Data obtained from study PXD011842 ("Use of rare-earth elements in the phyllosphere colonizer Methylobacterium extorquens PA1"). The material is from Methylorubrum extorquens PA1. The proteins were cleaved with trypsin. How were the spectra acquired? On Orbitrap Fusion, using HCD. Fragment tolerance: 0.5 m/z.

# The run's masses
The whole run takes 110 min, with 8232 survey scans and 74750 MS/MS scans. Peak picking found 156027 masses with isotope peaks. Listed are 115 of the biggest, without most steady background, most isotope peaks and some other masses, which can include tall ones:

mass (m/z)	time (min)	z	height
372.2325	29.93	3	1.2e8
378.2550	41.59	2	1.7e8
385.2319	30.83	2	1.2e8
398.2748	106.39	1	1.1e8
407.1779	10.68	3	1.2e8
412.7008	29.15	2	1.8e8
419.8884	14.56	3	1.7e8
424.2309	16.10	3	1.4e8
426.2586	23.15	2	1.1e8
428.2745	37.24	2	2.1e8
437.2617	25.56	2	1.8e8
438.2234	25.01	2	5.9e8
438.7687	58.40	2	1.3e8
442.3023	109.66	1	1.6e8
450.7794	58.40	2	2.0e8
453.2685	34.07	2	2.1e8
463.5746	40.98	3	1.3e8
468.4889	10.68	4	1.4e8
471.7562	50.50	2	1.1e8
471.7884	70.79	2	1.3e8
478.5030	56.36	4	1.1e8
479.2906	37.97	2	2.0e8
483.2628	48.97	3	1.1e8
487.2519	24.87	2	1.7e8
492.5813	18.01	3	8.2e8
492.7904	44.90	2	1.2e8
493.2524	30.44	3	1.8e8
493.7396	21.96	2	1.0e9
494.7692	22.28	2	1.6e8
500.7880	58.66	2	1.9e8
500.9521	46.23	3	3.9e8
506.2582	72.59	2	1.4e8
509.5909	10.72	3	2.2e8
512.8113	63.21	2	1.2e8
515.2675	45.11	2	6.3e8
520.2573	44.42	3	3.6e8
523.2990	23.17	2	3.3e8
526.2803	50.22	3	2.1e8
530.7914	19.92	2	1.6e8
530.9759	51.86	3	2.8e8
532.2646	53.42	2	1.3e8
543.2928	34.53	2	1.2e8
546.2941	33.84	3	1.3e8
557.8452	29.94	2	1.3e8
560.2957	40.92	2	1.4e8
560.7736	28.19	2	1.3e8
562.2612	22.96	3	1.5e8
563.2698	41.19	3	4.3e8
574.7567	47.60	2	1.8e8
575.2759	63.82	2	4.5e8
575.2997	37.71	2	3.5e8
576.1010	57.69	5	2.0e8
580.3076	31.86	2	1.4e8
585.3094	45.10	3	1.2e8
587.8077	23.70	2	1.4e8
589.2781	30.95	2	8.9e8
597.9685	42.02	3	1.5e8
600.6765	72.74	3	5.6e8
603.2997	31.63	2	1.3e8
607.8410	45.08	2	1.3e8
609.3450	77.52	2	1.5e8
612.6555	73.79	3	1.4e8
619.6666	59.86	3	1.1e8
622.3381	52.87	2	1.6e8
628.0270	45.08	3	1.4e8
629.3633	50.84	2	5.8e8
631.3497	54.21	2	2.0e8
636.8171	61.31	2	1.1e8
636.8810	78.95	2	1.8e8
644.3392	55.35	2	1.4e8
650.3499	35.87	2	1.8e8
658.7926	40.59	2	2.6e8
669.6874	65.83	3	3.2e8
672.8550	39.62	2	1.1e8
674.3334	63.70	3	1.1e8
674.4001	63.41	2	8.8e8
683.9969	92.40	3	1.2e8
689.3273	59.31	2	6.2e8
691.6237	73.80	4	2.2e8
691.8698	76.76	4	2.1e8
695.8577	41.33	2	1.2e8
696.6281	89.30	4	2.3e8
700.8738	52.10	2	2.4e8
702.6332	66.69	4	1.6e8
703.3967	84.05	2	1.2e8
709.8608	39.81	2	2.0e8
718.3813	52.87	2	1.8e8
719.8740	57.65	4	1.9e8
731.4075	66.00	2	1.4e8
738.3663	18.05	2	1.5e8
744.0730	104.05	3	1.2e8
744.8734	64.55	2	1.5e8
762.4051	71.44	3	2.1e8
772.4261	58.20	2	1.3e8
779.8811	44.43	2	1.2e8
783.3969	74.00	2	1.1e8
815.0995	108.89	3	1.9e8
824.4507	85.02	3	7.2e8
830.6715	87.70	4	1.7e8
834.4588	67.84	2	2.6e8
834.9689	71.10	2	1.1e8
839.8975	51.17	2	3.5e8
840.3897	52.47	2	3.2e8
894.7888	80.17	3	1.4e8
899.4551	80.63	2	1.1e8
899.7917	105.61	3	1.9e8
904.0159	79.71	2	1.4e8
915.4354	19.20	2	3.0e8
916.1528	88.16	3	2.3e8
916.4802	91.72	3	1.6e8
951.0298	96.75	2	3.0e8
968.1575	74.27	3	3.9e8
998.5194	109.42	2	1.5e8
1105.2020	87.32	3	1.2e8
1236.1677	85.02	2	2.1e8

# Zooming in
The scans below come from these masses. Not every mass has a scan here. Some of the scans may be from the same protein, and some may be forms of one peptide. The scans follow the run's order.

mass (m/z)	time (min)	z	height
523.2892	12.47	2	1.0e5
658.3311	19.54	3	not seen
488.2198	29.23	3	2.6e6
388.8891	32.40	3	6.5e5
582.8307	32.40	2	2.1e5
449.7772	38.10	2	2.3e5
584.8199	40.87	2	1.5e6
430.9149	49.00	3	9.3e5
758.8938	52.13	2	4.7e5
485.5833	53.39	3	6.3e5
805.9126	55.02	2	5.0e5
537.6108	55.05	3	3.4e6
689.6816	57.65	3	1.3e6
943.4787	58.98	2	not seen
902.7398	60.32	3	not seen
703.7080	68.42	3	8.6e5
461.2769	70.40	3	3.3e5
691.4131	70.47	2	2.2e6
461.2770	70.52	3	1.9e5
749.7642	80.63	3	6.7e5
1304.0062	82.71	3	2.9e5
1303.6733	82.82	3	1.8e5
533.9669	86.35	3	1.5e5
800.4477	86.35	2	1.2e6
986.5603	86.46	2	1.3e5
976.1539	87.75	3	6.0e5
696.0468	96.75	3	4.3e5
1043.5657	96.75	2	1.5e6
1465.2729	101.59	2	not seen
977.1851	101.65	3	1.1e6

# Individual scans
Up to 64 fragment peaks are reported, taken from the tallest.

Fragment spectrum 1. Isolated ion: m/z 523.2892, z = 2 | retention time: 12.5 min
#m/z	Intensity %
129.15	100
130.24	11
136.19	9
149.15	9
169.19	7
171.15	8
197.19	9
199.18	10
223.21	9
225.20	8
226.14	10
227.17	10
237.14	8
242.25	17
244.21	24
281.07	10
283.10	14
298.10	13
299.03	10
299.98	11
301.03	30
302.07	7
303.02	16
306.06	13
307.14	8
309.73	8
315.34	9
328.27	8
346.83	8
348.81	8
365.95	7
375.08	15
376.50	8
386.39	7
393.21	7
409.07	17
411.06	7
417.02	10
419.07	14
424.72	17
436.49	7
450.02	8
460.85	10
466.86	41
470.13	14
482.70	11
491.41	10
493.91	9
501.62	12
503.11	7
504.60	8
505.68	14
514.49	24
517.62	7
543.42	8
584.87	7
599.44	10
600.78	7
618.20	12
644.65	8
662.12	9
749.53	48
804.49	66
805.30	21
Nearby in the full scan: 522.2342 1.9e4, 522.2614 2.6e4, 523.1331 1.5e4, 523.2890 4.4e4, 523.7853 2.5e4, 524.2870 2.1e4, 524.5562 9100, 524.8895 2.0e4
Ranked matches:
1) LKGETMAAPK (confident)
From: Cytochrome c-type biogenesis protein CcmI (Mchl_1683, B7KTL9, Methylorubrum extorquens)
Identified fragments:
  244.21 y2
  315.34 y3
  386.39 y4
  618.20 y6
  309.73 y6²⁺
  804.49 y8
  466.86 y9²⁺
  242.25 b2
  129.15 y1-H2O
  226.14 y2-H2O
  225.20 b2-NH3
  514.49 prec-H2O²⁺
  805.30 y8 M+1

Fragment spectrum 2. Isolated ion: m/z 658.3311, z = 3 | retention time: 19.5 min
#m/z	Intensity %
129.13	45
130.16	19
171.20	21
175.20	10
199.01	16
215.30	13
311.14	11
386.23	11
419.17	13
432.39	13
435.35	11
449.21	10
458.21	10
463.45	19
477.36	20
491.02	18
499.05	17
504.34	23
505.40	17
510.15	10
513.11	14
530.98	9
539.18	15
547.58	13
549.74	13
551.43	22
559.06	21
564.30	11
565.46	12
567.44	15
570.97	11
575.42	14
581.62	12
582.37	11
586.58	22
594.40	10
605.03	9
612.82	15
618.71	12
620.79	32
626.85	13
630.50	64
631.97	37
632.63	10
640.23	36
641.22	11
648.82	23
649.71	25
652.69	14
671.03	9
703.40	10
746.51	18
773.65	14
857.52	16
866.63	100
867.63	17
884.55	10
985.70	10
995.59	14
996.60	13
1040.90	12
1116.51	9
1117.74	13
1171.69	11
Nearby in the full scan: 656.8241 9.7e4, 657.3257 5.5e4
Ranked matches:
1) LKGETMAAPKAEGEAGEGAR (likely)
From: Cytochrome c-type biogenesis protein CcmI (Mchl_1683, B7KTL9, Methylorubrum extorquens), if the peptide is right
Identified fragments:
  175.20 y1
  432.39 y4
  746.51 y8
  1171.69 y12
  586.58 y12²⁺
  773.65 y16²⁺
  866.63 y18²⁺
  620.79 y19³⁺
  549.74 b11²⁺
  652.69 prec-H2O³⁺

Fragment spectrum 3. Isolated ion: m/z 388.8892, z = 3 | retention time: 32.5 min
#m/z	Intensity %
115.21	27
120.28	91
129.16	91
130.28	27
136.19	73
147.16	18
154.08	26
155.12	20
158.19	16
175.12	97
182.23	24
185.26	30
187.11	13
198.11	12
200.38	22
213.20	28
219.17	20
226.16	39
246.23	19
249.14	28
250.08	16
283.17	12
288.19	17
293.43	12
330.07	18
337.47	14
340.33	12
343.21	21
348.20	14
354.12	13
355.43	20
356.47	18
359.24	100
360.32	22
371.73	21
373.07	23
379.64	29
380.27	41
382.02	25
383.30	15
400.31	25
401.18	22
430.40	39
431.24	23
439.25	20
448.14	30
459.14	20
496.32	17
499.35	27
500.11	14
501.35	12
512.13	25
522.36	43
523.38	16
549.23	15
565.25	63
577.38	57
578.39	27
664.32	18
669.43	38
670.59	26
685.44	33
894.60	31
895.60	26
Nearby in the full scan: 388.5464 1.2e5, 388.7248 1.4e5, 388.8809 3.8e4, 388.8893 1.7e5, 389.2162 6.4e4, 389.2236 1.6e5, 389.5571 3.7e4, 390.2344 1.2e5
Ranked matches:
1) AAKPQFYLAR (confident)
From: Cytochrome c-type biogenesis protein CcmI (Mchl_1683, B7KTL9, Methylorubrum extorquens)
Identified fragments:
  175.12 y1
  246.23 y2
  359.24 y3
  522.36 y4
  669.43 y5
  894.60 y7
  448.14 y7²⁺
  512.13 y8²⁺
  496.32 b5
  340.33 a4
  120.28 imm(F)
  136.19 imm(Y)
  360.32 y3 M+1
  523.38 y4 M+1

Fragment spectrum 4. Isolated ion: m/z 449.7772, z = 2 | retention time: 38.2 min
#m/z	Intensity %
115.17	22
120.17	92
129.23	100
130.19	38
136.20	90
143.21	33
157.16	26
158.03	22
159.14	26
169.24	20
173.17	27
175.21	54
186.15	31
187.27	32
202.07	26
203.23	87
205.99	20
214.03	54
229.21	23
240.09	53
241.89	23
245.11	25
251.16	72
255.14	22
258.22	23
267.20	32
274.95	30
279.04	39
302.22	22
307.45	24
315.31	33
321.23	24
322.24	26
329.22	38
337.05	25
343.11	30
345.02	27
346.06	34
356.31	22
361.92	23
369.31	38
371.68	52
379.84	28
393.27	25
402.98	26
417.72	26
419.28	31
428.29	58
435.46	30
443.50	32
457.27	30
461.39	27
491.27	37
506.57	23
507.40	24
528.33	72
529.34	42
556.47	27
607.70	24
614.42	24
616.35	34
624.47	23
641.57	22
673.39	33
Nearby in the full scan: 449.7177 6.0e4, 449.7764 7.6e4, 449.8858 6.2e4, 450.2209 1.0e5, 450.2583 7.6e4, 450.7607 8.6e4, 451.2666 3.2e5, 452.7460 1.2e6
Ranked matches: no reliable match

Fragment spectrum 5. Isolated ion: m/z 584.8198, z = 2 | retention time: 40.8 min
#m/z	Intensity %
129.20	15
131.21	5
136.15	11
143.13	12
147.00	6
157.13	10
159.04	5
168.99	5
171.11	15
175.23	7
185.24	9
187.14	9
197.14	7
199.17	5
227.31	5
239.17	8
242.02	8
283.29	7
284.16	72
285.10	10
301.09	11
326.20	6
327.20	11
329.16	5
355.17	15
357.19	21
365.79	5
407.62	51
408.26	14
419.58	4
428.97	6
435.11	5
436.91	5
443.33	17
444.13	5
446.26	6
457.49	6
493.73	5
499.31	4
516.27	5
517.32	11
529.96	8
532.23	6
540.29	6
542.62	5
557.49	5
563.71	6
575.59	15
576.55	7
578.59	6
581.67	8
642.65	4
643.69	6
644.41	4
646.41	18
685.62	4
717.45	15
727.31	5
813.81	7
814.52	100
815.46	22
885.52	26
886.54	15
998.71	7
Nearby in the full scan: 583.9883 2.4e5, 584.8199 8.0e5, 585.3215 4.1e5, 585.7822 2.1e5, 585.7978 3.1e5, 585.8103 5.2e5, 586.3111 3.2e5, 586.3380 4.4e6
Ranked matches:
1) GLIAPAEAEAAR (confident)
From: Cytochrome c-type biogenesis protein CcmI (Mchl_1683, B7KTL9, Methylorubrum extorquens)
Identified fragments:
  175.23 y1
  446.26 y4
  517.32 y5
  646.41 y6
  717.45 y7
  814.52 y8
  407.62 y8²⁺
  885.52 y9
  443.33 y9²⁺
  998.71 y10
  171.11 b2
  284.16 b3
  355.17 b4
  157.13 y1-H2O
  499.31 y5-H2O
  143.13 a2
  327.20 a4
  815.46 y8 M+1
  886.54 y9 M+1

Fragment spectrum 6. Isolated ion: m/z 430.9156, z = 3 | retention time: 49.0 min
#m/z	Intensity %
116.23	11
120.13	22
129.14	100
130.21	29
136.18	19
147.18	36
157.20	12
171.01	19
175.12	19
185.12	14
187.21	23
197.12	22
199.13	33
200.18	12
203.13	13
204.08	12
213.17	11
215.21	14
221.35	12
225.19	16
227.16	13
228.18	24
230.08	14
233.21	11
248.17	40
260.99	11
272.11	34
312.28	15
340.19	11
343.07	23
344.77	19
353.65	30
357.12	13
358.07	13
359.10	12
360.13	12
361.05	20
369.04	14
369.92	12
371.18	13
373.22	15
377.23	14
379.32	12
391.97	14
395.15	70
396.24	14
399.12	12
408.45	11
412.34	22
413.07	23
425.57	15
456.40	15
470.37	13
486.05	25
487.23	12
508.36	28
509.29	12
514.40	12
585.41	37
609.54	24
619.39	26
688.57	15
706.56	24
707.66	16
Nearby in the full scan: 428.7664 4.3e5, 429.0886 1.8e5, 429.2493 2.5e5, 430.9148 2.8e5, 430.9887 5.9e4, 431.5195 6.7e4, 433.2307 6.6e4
Ranked matches:
1) VKELDPTIFTK (confident)
From: Lipoyl synthase (lipA, A9W6I4, Methylorubrum extorquens)
Identified fragments:
  147.18 y1
  248.17 y2
  395.15 y3
  508.36 y4
  706.56 y6
  228.18 b2
  470.37 b4
  585.41 b5
  129.14 y1-H2O
  377.23 y3-H2O
  340.19 b3-NH3
  120.13 imm(F)
  396.24 y3 M+1
  509.29 y4 M+1

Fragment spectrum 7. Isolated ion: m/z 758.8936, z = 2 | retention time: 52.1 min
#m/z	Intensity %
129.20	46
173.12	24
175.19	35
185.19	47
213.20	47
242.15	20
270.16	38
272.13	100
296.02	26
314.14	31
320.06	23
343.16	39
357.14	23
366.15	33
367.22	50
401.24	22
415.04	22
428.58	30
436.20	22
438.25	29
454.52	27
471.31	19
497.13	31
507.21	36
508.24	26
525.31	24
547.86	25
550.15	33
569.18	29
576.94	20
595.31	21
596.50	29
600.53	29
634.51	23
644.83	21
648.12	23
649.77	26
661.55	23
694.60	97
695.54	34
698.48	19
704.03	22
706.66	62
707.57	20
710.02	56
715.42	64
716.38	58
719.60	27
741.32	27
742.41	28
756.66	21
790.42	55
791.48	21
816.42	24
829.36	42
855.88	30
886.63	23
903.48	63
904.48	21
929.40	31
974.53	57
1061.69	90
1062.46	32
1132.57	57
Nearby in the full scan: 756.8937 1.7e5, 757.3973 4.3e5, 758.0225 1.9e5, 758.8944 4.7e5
Ranked matches:
1) VLTAASALESC[+57.0215]AAPR (confident)
From: Trypsin-like peptidase domain-containing protein (KEC54_08130, A0AAX3WMR2, Methylorubrum extorquens)
Identified fragments:
  175.19 y1
  272.13 y2
  343.16 y3
  790.42 y7
  903.48 y8
  974.53 y9
  1061.69 y10
  1132.57 y11
  213.20 b2
  314.14 b3
  367.22 b4-H2O
  438.25 b5-H2O
  525.31 b6-H2O
  185.19 a2
  791.48 y7 M+1
  904.48 y8 M+1

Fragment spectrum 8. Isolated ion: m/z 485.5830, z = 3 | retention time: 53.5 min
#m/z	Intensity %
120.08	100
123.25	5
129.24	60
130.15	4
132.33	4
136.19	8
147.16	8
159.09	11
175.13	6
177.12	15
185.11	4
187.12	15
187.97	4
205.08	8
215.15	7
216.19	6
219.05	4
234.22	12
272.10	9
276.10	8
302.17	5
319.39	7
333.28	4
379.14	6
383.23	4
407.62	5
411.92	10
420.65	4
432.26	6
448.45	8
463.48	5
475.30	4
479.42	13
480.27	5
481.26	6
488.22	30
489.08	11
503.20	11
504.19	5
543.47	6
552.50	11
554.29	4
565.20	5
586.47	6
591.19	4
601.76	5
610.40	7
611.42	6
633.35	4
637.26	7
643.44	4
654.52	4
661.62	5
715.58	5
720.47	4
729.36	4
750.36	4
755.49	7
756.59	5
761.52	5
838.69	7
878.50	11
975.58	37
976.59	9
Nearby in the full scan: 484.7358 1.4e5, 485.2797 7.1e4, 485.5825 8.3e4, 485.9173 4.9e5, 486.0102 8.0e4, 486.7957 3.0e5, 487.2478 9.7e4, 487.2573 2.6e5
Ranked matches:
1) FGFKPPSDMTISK (confident)
From: Uncharacterized protein (KEC54_11315, A0A2N9ATB1, Methylorubrum extorquens)
Identified fragments:
  147.16 y1
  234.22 y2
  448.45 y4
  878.50 y8
  975.58 y9
  488.22 y9²⁺
  552.50 y10²⁺
  654.52 y12²⁺
  205.08 b2
  761.52 b7
  129.24 y1-H2O
  479.42 y9-H2O²⁺
  187.12 b2-H2O
  177.12 a2
  411.92 y11-H2O³⁺ or y11-NH3³⁺
  120.08 imm(F)
  976.59 y9 M+1

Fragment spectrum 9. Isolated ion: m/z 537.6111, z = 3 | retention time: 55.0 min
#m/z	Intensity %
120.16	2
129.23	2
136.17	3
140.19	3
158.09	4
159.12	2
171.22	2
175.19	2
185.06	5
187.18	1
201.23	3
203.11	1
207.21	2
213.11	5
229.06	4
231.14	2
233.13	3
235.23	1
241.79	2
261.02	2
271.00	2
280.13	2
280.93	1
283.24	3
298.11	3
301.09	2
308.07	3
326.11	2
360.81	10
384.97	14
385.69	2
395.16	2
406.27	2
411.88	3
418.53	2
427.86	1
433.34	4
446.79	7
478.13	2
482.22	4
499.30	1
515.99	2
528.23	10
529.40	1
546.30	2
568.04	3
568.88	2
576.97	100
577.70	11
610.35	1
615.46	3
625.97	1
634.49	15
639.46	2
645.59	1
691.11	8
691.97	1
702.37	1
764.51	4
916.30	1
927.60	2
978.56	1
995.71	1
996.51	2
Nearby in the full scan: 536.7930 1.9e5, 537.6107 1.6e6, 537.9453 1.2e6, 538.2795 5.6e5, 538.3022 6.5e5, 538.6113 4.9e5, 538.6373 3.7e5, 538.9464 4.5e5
Ranked matches:
1) ETIDPYGDIYIRR (confident)
From: Uncharacterized protein (BK022_14285, A0A1S1P697, Methylorubrum extorquens)
Identified fragments:
  418.53 y6²⁺
  576.97 y9²⁺
  384.97 y9³⁺
  634.49 y10²⁺
  691.11 y11²⁺
  158.09 y1-NH3
  213.11 b2-H2O
  528.23 y8²⁺ or a5
  136.17 imm(Y)

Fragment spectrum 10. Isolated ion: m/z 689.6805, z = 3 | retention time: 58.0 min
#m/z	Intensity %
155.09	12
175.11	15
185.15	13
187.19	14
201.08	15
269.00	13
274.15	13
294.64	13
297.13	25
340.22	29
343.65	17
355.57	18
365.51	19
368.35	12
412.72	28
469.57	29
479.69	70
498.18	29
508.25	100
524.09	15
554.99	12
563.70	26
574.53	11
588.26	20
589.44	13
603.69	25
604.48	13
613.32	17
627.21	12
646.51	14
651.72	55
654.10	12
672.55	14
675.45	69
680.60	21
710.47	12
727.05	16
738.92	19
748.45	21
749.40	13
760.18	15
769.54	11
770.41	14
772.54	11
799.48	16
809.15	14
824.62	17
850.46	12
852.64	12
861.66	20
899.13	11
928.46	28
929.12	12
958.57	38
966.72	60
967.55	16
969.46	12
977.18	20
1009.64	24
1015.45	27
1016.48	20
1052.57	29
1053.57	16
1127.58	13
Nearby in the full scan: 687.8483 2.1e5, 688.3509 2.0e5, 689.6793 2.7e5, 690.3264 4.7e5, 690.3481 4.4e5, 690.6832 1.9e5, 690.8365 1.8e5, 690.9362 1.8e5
Ranked matches:
1) [+43.0058]-APPRPVYVEGPIC[+57.0215]HFER (likely)
From: Uncharacterized protein (BK022_14285, A0A1S1P697, Methylorubrum extorquens), if the peptide is right
Identified fragments:
  175.11 y1
  588.26 y4
  748.45 y5
  861.66 y6
  958.57 y7
  479.69 y7²⁺
  1015.45 y8
  508.25 y8²⁺
  928.46 y15²⁺
  977.18 y16²⁺
  824.62 b7
  1052.57 b9
  809.15 b14²⁺
  651.72 y16³⁺ or b12-H2O²⁺
  749.40 y5 M+1
  1016.48 y8 M+1
  1053.57 b9 M+1

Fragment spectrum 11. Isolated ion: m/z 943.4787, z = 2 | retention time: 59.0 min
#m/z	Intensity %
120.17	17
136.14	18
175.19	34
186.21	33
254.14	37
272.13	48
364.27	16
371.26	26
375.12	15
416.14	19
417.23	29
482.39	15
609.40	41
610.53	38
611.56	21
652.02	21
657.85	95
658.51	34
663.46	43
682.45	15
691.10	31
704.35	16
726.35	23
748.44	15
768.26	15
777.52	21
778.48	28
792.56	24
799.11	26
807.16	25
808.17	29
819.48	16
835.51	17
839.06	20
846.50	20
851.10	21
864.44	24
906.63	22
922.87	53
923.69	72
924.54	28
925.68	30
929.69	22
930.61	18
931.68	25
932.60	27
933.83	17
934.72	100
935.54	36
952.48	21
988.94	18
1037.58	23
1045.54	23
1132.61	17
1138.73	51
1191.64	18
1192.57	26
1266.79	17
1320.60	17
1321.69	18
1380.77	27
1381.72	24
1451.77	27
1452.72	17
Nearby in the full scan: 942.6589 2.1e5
Ranked matches:
1) ASLYANQTMKDFVIER (confident)
From: Uncharacterized protein (KEC54_11315, A0A2N9ATB1, Methylorubrum extorquens)
Identified fragments:
  175.19 y1
  663.46 y5
  778.48 y6
  906.63 y7
  1037.58 y8
  1138.73 y9
  1266.79 y10
  1380.77 y11
  691.10 y11²⁺
  808.17 y13²⁺
  864.44 y14²⁺
  272.13 b3
  748.44 b7
  799.11 y13-H2O²⁺
  254.14 b3-H2O
  952.48 a9
  417.23 b4-H2O or y3
  1451.77 y12 or b13-H2O
  934.72 prec-H2O²⁺
  120.17 imm(F)
  136.14 imm(Y)
  1381.72 y11 M+1

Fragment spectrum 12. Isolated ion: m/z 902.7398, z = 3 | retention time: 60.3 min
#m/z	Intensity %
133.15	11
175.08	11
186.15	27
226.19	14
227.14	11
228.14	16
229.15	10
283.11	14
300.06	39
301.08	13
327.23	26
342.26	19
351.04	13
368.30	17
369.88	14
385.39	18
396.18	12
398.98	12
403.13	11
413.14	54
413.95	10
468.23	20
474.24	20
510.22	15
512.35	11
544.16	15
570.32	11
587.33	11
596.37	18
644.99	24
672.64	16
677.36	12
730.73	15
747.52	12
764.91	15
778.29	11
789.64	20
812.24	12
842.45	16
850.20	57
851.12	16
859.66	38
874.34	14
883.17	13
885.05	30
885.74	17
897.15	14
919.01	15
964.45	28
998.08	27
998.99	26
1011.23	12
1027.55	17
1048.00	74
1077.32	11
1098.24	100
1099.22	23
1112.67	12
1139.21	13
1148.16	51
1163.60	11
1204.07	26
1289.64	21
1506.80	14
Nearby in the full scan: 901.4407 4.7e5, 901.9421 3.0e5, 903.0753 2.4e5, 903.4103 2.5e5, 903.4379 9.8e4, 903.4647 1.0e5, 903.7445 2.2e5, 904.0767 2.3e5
Ranked matches:
1) ANNLVTVC[+57.0215]EEAGC[+57.0215]PNIGEC[+57.0215]WEKR (confident)
From: Lipoyl synthase (lipA, A9W6I4, Methylorubrum extorquens)
Identified fragments:
  175.08 y1
  778.29 y5
  964.45 y7
  1077.32 y8
  644.99 y10²⁺
  998.08 y16²⁺
  1098.24 y18²⁺
  1204.07 y20²⁺
  186.15 b2
  300.06 b3
  413.14 b4
  512.35 b5
  283.11 b3-NH3
  396.18 b4-NH3
  596.37 y9²⁺ or b6-NH3
  413.95 b4 M+1

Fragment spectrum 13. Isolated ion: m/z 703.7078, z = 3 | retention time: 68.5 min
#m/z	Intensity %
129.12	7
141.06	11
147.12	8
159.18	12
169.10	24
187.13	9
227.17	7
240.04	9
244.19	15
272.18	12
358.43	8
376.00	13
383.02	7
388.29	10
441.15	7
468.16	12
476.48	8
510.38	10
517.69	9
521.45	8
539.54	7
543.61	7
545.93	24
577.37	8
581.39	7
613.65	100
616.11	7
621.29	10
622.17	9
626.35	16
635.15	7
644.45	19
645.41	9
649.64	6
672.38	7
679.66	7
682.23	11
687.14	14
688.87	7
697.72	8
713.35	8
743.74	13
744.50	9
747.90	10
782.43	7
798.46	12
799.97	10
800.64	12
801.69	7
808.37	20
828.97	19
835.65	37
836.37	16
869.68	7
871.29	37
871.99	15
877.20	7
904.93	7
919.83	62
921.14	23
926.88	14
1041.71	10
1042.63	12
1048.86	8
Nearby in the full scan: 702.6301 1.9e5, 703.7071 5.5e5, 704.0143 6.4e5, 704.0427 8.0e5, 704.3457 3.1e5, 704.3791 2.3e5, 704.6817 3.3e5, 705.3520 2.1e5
Ranked matches:
1) TGLPAALDEAEPEKVAEAVAK (confident)
From: Lipoyl synthase (lipA, A9W6I4, Methylorubrum extorquens)
Identified fragments:
  147.12 y1
  388.29 y4
  1041.71 y10
  521.45 y10²⁺
  621.29 y12²⁺
  743.74 y14²⁺
  799.97 y15²⁺
  835.65 y16²⁺
  871.29 y17²⁺
  919.83 y18²⁺
  613.65 y18³⁺
  159.18 b2
  272.18 b3
  129.12 y1-H2O
  798.46 y8-NH3
  141.06 b2-H2O
  244.19 a3
  697.72 prec-H2O³⁺

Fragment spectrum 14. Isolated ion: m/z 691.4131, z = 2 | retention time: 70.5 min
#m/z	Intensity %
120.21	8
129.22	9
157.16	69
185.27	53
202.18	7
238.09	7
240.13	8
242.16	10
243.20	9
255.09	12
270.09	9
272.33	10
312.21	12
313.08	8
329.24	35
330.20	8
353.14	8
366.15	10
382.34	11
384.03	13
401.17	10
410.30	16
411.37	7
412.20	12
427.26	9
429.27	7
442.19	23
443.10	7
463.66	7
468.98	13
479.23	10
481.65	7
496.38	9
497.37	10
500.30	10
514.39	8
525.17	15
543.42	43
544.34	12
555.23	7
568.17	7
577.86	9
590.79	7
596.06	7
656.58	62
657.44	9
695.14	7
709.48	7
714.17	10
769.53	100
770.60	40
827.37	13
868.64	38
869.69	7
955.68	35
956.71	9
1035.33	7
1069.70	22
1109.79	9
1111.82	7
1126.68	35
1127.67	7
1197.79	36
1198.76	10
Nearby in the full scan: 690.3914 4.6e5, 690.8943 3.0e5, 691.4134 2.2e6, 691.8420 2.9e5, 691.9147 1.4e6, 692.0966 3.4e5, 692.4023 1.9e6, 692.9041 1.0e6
Ranked matches:
1) ALAGNSVLLTLGPR (confident)
From: Uncharacterized protein (KEC54_11315, A0A2N9ATB1, Methylorubrum extorquens)
Identified fragments:
  272.33 y2
  329.24 y3
  543.42 y5
  656.58 y6
  769.53 y7
  868.64 y8
  955.68 y9
  1069.70 y10
  1126.68 y11
  1197.79 y12
  185.27 b2
  427.26 b5
  514.39 b6
  312.21 y3-NH3
  1109.79 y11-NH3
  238.09 b3-H2O
  410.30 b5-NH3
  496.38 b6-H2O
  497.37 b6-NH3
  709.48 b8-NH3
  157.16 a2 or y1-H2O
  544.34 y5 M+1
  657.44 y6 M+1
  770.60 y7 M+1
  869.69 y8 M+1
  956.71 y9 M+1
  1127.67 y11 M+1
  1198.76 y12 M+1

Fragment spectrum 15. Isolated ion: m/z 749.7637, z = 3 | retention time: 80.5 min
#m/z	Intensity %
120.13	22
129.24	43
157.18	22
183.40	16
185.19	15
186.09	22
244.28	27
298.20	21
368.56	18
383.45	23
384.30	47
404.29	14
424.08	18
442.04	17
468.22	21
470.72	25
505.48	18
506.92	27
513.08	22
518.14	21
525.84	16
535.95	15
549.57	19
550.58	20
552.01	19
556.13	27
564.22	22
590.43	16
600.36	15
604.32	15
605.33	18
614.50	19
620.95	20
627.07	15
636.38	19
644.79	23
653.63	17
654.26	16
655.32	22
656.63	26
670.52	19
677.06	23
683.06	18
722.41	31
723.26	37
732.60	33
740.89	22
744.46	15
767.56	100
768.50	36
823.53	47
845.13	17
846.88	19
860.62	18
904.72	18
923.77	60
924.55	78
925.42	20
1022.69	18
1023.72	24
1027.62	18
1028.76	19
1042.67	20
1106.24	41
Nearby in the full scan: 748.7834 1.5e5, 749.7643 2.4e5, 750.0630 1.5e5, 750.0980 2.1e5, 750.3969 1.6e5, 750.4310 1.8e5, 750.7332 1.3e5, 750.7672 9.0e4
Ranked matches:
1) FKVQPDPASGVVVGVPEALLPK (probable)
From: Trypsin-like peptidase domain-containing protein (KEC54_08130, A0AAX3WMR2, Methylorubrum extorquens)
Identified fragments:
  244.28 y2
  670.52 y6
  767.56 y7
  384.30 y7²⁺
  923.77 y9
  1022.69 y10
  600.36 b5
  1027.62 b10
  564.22 b11²⁺
  740.89 b15²⁺
  129.24 y1-H2O
  845.13 b17-H2O²⁺
  120.13 imm(F)
  768.50 y7 M+1

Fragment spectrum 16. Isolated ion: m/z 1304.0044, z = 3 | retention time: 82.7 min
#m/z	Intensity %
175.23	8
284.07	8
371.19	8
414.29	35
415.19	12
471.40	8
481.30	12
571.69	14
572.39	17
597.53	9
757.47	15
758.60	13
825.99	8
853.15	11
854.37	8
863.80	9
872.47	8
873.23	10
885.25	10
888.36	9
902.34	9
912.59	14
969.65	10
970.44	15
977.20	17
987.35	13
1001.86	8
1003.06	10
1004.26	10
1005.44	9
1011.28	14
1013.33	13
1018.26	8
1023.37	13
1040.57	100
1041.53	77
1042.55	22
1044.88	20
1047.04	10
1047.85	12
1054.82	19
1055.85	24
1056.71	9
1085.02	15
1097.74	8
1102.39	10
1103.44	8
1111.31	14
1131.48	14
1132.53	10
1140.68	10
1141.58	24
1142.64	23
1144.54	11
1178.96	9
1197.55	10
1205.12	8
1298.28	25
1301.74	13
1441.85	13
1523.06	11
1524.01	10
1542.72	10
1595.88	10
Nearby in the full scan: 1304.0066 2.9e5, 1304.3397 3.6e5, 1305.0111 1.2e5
Ranked matches:
1) TQGLVVQTREPVTLDGGAEGVLFTGELTPADGQGTPAAR as its M+1 isotope (possible)
2) TQGLVVQ[+0.9840]TREPVTLDGGAEGVLFTGELTPADGQGTPAAR (unlikely)
3) TQGLVVQTREPVTLDGGAEGVLFTGELTPADGQ[+0.9840]GTPAAR (unlikely)
4) TQ[+0.9840]GLVVQTREPVTLDGGAEGVLFTGELTPADGQGTPAAR (unlikely)
From: Uncharacterized protein (KEC54_11315, A0A2N9ATB1, Methylorubrum extorquens), if the peptide is right
Identified fragments for the first candidate:
  175.23 y1
  414.29 y4
  572.39 y6
  757.47 y8
  872.47 y9
  1040.57 y11
  1141.58 y12
  1054.82 b21²⁺
  1111.31 b22²⁺
  481.30 b5-H2O
  1102.39 b22-H2O²⁺
  471.40 a5
  415.19 y4 M+1
  1041.53 y11 M+1

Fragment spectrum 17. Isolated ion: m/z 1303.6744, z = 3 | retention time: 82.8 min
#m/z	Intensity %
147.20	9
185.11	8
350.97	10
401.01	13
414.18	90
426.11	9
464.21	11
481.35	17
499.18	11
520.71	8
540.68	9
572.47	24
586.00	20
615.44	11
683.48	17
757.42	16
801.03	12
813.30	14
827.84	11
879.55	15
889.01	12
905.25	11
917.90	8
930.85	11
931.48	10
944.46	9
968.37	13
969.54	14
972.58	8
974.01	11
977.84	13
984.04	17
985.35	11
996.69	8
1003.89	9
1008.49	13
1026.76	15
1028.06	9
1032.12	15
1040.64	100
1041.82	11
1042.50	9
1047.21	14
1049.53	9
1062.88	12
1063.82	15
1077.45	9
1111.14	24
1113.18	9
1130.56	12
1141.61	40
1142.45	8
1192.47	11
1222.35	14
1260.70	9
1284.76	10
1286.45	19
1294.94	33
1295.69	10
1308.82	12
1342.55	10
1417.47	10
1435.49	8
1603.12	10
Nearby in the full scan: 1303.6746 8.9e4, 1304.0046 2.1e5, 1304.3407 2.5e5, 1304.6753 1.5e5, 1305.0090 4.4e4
Ranked matches:
1) TQGLVVQTREPVTLDGGAEGVLFTGELTPADGQGTPAAR (probable)
From: Uncharacterized protein (KEC54_11315, A0A2N9ATB1, Methylorubrum extorquens)
Identified fragments:
  414.18 y4
  572.47 y6
  350.97 y7²⁺
  757.42 y8
  1040.64 y11
  1141.61 y12
  499.18 b5
  1308.82 b12
  1111.14 b22²⁺
  1435.49 b28²⁺
  481.35 b5-H2O
  1041.82 y11 M+1
  1142.45 y12 M+1

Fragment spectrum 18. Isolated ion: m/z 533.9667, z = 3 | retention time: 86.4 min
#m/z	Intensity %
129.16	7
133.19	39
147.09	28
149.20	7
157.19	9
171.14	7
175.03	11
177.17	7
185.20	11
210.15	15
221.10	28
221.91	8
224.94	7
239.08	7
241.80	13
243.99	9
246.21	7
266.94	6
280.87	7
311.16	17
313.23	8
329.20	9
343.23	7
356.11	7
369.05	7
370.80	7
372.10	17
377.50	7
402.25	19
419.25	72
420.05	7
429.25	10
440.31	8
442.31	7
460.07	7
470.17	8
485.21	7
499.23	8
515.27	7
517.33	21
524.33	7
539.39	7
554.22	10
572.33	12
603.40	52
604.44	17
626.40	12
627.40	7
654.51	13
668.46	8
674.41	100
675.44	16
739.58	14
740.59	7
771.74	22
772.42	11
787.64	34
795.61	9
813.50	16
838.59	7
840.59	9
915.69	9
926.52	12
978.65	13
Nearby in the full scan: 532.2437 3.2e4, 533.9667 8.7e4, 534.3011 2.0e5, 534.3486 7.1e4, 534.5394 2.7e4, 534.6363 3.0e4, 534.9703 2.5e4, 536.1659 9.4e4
Ranked matches:
1) GALSLDQQIAALPFR (confident)
From: Uncharacterized protein (KEC54_11315, A0A2N9ATB1, Methylorubrum extorquens)
Identified fragments:
  175.03 y1
  419.25 y3
  210.15 y3²⁺
  603.40 y5
  674.41 y6
  787.64 y7
  915.69 y8
  772.42 y14²⁺
  129.16 b2
  329.20 b4
  442.31 b5
  343.23 b7²⁺
  813.50 b8
  926.52 b9
  499.23 b10²⁺
  157.19 y1-H2O
  402.25 y3-NH3
  515.27 y4-NH3
  311.16 b4-H2O
  539.39 b6-H2O
  604.44 y5 M+1
  675.44 y6 M+1

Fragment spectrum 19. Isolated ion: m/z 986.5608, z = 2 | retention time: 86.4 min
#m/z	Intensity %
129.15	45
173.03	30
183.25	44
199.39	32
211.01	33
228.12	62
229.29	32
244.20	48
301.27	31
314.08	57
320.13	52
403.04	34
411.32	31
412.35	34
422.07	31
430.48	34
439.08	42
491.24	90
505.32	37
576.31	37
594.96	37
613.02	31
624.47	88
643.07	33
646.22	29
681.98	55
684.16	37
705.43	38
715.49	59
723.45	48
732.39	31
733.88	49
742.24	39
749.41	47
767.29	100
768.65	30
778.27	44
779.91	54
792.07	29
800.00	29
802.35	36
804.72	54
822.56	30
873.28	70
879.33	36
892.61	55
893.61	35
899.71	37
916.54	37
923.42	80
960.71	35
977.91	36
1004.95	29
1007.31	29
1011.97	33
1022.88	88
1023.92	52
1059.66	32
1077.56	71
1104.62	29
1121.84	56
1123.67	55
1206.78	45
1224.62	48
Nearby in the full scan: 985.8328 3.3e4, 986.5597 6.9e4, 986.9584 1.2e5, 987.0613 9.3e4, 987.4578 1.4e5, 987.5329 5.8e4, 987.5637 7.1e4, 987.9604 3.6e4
Ranked matches:
1) VQPDPASGVVVGVPEALLPK (probable)
From: Trypsin-like peptidase domain-containing protein (KEC54_08130, A0AAX3WMR2, Methylorubrum extorquens)
Identified fragments:
  244.20 y2
  923.42 y9
  1121.84 y11
  873.28 y18²⁺
  228.12 b2
  129.15 y1-H2O
  1104.62 y11-NH3
  767.29 y7 or y16²⁺
  977.91 prec-H2O²⁺

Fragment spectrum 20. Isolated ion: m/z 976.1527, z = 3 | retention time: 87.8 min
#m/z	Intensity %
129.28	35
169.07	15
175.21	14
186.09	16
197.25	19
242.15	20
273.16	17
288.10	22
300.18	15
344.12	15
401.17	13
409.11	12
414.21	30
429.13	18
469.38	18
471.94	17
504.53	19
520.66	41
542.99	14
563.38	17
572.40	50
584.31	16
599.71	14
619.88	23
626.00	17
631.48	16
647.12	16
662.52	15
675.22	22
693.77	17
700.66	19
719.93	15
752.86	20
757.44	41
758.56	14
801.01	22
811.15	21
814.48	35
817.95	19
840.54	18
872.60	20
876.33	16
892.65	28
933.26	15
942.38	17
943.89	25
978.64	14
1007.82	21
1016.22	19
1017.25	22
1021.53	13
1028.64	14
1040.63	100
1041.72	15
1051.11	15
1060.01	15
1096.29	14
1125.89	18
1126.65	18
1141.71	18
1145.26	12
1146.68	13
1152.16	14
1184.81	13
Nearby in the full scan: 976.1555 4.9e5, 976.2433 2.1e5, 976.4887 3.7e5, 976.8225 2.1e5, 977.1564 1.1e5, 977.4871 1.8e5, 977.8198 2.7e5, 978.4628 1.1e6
Against scan 17, the neutral mass is about 982.57 Da lighter. The peaks in common include scan 17's y4, y6, y8, y11 and y12.
Ranked matches:
1) EPVTLDGGAEGVLFTGELTPADGQGTPAAR (probable)
From: Uncharacterized protein (KEC54_11315, A0A2N9ATB1, Methylorubrum extorquens)
Identified fragments:
  175.21 y1
  414.21 y4
  572.40 y6
  700.66 y7
  757.44 y8
  872.60 y9
  1040.63 y11
  1141.71 y12
  840.54 b9
  758.56 y8 M+1
  1041.72 y11 M+1

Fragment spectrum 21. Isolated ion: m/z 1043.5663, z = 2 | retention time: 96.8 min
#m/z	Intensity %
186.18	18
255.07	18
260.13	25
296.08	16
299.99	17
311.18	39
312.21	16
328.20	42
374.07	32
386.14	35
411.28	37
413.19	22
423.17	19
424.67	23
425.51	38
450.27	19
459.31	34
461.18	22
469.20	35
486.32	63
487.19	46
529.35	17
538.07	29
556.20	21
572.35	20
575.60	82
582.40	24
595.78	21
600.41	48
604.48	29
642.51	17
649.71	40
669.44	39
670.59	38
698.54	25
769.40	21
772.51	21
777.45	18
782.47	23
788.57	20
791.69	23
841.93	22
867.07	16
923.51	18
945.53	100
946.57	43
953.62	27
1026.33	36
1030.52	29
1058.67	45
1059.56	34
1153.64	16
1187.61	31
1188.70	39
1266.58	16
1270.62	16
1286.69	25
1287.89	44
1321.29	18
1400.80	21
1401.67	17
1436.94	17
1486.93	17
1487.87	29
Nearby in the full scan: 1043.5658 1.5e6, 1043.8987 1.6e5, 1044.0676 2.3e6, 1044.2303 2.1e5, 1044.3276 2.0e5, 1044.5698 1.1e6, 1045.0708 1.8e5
Ranked matches:
1) LGGGAMLSIVELPAGAYPELK (confident)
From: Uncharacterized protein (KEC54_11315, A0A2N9ATB1, Methylorubrum extorquens)
Identified fragments:
  260.13 y2
  486.32 y4
  777.45 y7
  945.53 y9
  1058.67 y10
  1187.61 y11
  1286.69 y12
  1486.93 y14
  600.41 b7
  791.69 y15-H2O²⁺
  469.20 b6-H2O
  582.40 b7-H2O
  669.44 b8-H2O
  782.47 b9-H2O
  328.20 a5
  459.31 a6
  572.35 a7
  772.51 a9
  946.57 y9 M+1
  1059.56 y10 M+1

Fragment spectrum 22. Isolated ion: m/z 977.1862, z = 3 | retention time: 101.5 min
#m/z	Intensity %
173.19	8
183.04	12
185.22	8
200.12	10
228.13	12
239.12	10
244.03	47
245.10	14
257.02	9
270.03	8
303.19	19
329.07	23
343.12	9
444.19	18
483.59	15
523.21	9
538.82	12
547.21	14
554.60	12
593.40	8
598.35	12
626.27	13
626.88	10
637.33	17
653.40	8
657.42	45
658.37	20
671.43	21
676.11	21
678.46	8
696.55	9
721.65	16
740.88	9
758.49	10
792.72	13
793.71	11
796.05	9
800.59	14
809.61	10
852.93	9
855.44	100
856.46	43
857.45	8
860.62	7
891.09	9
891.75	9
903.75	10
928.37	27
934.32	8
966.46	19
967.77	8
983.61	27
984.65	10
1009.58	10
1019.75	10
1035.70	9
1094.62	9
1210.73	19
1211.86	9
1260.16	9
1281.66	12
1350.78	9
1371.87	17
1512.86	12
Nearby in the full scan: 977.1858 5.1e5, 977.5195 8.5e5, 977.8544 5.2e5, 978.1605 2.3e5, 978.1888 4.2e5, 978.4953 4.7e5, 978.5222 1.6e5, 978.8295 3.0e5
Ranked matches:
1) DQVTNLEQPILVVAQAVQQPTPQEQR (confident)
From: Uncharacterized protein (KEC54_11315, A0A2N9ATB1, Methylorubrum extorquens)
Identified fragments:
  303.19 y2
  657.42 y5
  758.49 y6
  855.44 y7
  983.61 y8
  1210.73 y10
  1281.66 y11
  740.88 y13²⁺
  244.03 b2
  343.12 b3
  444.19 b4
  671.43 b6
  928.37 b8
  1350.78 b12
  860.62 b16²⁺
  966.46 y8-NH3
  1094.62 y9-NH3
  653.40 b6-H2O
  658.37 y5 M+1
  856.46 y7 M+1
  984.65 y8 M+1
  1211.86 y10 M+1

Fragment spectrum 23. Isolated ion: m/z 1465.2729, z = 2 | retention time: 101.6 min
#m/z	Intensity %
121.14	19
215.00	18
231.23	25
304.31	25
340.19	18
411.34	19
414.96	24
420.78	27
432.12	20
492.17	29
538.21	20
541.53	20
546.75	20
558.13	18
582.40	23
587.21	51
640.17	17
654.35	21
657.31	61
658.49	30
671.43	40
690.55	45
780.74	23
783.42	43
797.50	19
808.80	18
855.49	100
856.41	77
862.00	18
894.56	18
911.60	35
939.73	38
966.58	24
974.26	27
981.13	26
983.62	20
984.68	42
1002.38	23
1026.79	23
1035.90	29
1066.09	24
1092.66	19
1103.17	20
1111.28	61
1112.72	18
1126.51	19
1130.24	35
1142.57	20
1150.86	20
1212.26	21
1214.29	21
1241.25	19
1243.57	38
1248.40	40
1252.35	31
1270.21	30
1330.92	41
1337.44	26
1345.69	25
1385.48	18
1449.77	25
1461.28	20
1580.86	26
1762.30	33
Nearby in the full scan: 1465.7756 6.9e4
Same neutral mass as scan 22, at another charge and at about the same time. The peaks in common include that scan's b6, y5, y7 and y8.
Ranked matches:
1) DQVTNLEQPILVVAQAVQQPTPQEQR (probable)
From: Uncharacterized protein (KEC54_11315, A0A2N9ATB1, Methylorubrum extorquens)
Identified fragments:
  432.12 y3
  657.31 y5
  855.49 y7
  983.62 y8
  1111.28 y9
  1130.24 y20²⁺
  1243.57 y22²⁺
  558.13 b5
  671.43 b6
  1449.77 b13
  640.17 y5-NH3
  966.58 y8-NH3
  654.35 b6-NH3
  783.42 b7-NH3
  658.49 y5 M+1

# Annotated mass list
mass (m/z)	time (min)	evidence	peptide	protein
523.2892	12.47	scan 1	LKGETMAAPK	Cytochrome c-type biogenesis protein CcmI (B7KTL9)
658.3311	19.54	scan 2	LKGETMAAPKAEGEAGEGAR (uncertain)	Cytochrome c-type biogenesis protein CcmI (B7KTL9), if the peptide is right
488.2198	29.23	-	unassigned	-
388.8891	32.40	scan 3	AAKPQFYLAR	Cytochrome c-type biogenesis protein CcmI (B7KTL9)
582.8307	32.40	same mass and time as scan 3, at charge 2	AAKPQFYLAR	Cytochrome c-type biogenesis protein CcmI (B7KTL9)
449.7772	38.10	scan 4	unassigned	-
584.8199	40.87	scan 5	GLIAPAEAEAAR	Cytochrome c-type biogenesis protein CcmI (B7KTL9)
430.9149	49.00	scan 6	VKELDPTIFTK	lipA
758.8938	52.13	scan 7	VLTAASALESC[+57.0215]AAPR	Trypsin-like peptidase domain-containing protein (A0AAX3WMR2)
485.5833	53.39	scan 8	FGFKPPSDMTISK	Uncharacterized protein (A0A2N9ATB1)
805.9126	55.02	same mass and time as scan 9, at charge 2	ETIDPYGDIYIRR	Uncharacterized protein (A0A1S1P697)
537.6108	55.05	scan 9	ETIDPYGDIYIRR	Uncharacterized protein (A0A1S1P697)
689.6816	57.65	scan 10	[+43.0058]-APPRPVYVEGPIC[+57.0215]HFER (uncertain)	Uncharacterized protein (A0A1S1P697), if the peptide is right
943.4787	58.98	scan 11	ASLYANQTMKDFVIER	Uncharacterized protein (A0A2N9ATB1)
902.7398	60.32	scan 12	ANNLVTVC[+57.0215]EEAGC[+57.0215]PNIGEC[+57.0215]WEKR	lipA
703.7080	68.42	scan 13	TGLPAALDEAEPEKVAEAVAK	lipA
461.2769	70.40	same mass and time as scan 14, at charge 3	ALAGNSVLLTLGPR	Uncharacterized protein (A0A2N9ATB1)
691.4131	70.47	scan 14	ALAGNSVLLTLGPR	Uncharacterized protein (A0A2N9ATB1)
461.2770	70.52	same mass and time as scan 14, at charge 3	ALAGNSVLLTLGPR	Uncharacterized protein (A0A2N9ATB1)
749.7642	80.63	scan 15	FKVQPDPASGVVVGVPEALLPK	Trypsin-like peptidase domain-containing protein (A0AAX3WMR2)
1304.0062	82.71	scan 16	TQGLVVQTREPVTLDGGAEGVLFTGELTPADGQGTPAAR as its M+1 isotope (only a guess)	Uncharacterized protein (A0A2N9ATB1), if the peptide is right
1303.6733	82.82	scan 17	TQGLVVQTREPVTLDGGAEGVLFTGELTPADGQGTPAAR	Uncharacterized protein (A0A2N9ATB1)
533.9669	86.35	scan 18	GALSLDQQIAALPFR	Uncharacterized protein (A0A2N9ATB1)
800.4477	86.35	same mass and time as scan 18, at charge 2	GALSLDQQIAALPFR	Uncharacterized protein (A0A2N9ATB1)
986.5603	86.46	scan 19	VQPDPASGVVVGVPEALLPK	Trypsin-like peptidase domain-containing protein (A0AAX3WMR2)
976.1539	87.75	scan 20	EPVTLDGGAEGVLFTGELTPADGQGTPAAR	Uncharacterized protein (A0A2N9ATB1)
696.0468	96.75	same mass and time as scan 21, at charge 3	LGGGAMLSIVELPAGAYPELK	Uncharacterized protein (A0A2N9ATB1)
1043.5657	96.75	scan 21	LGGGAMLSIVELPAGAYPELK	Uncharacterized protein (A0A2N9ATB1)
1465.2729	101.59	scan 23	DQVTNLEQPILVVAQAVQQPTPQEQR	Uncharacterized protein (A0A2N9ATB1)
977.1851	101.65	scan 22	DQVTNLEQPILVVAQAVQQPTPQEQR	Uncharacterized protein (A0A2N9ATB1)

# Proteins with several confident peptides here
- Scans 1, 3 and 5: 3 peptides of Cytochrome c-type biogenesis protein CcmI (Mchl_1683, B7KTL9, Methylorubrum extorquens). These scans cover residues 62-73, 238-247 and 286-295 of its 523 residues. Scan 2 may belong here too.
- Scans 6, 12 and 13: 3 peptides of Lipoyl synthase (lipA, A9W6I4, Methylorubrum extorquens). These scans cover residues 61-83, 105-125 and 220-230 of its 339 residues.
- Scans 7, 15 and 19: 3 peptides of Trypsin-like peptidase domain-containing protein (KEC54_08130, A0AAX3WMR2, Methylorubrum extorquens). These scans cover residues 128-149 and 312-326 of its 491 residues.
- Scans 8, 11, 14, 17, 18, 20, 21, 22 and 23: 8 peptides of Uncharacterized protein (KEC54_11315, A0A2N9ATB1, Methylorubrum extorquens). These scans cover residues 44-56, 64-84, 94-132, 172-186, 198-237 and 243-258 of its 327 residues. Scan 16 may belong here too.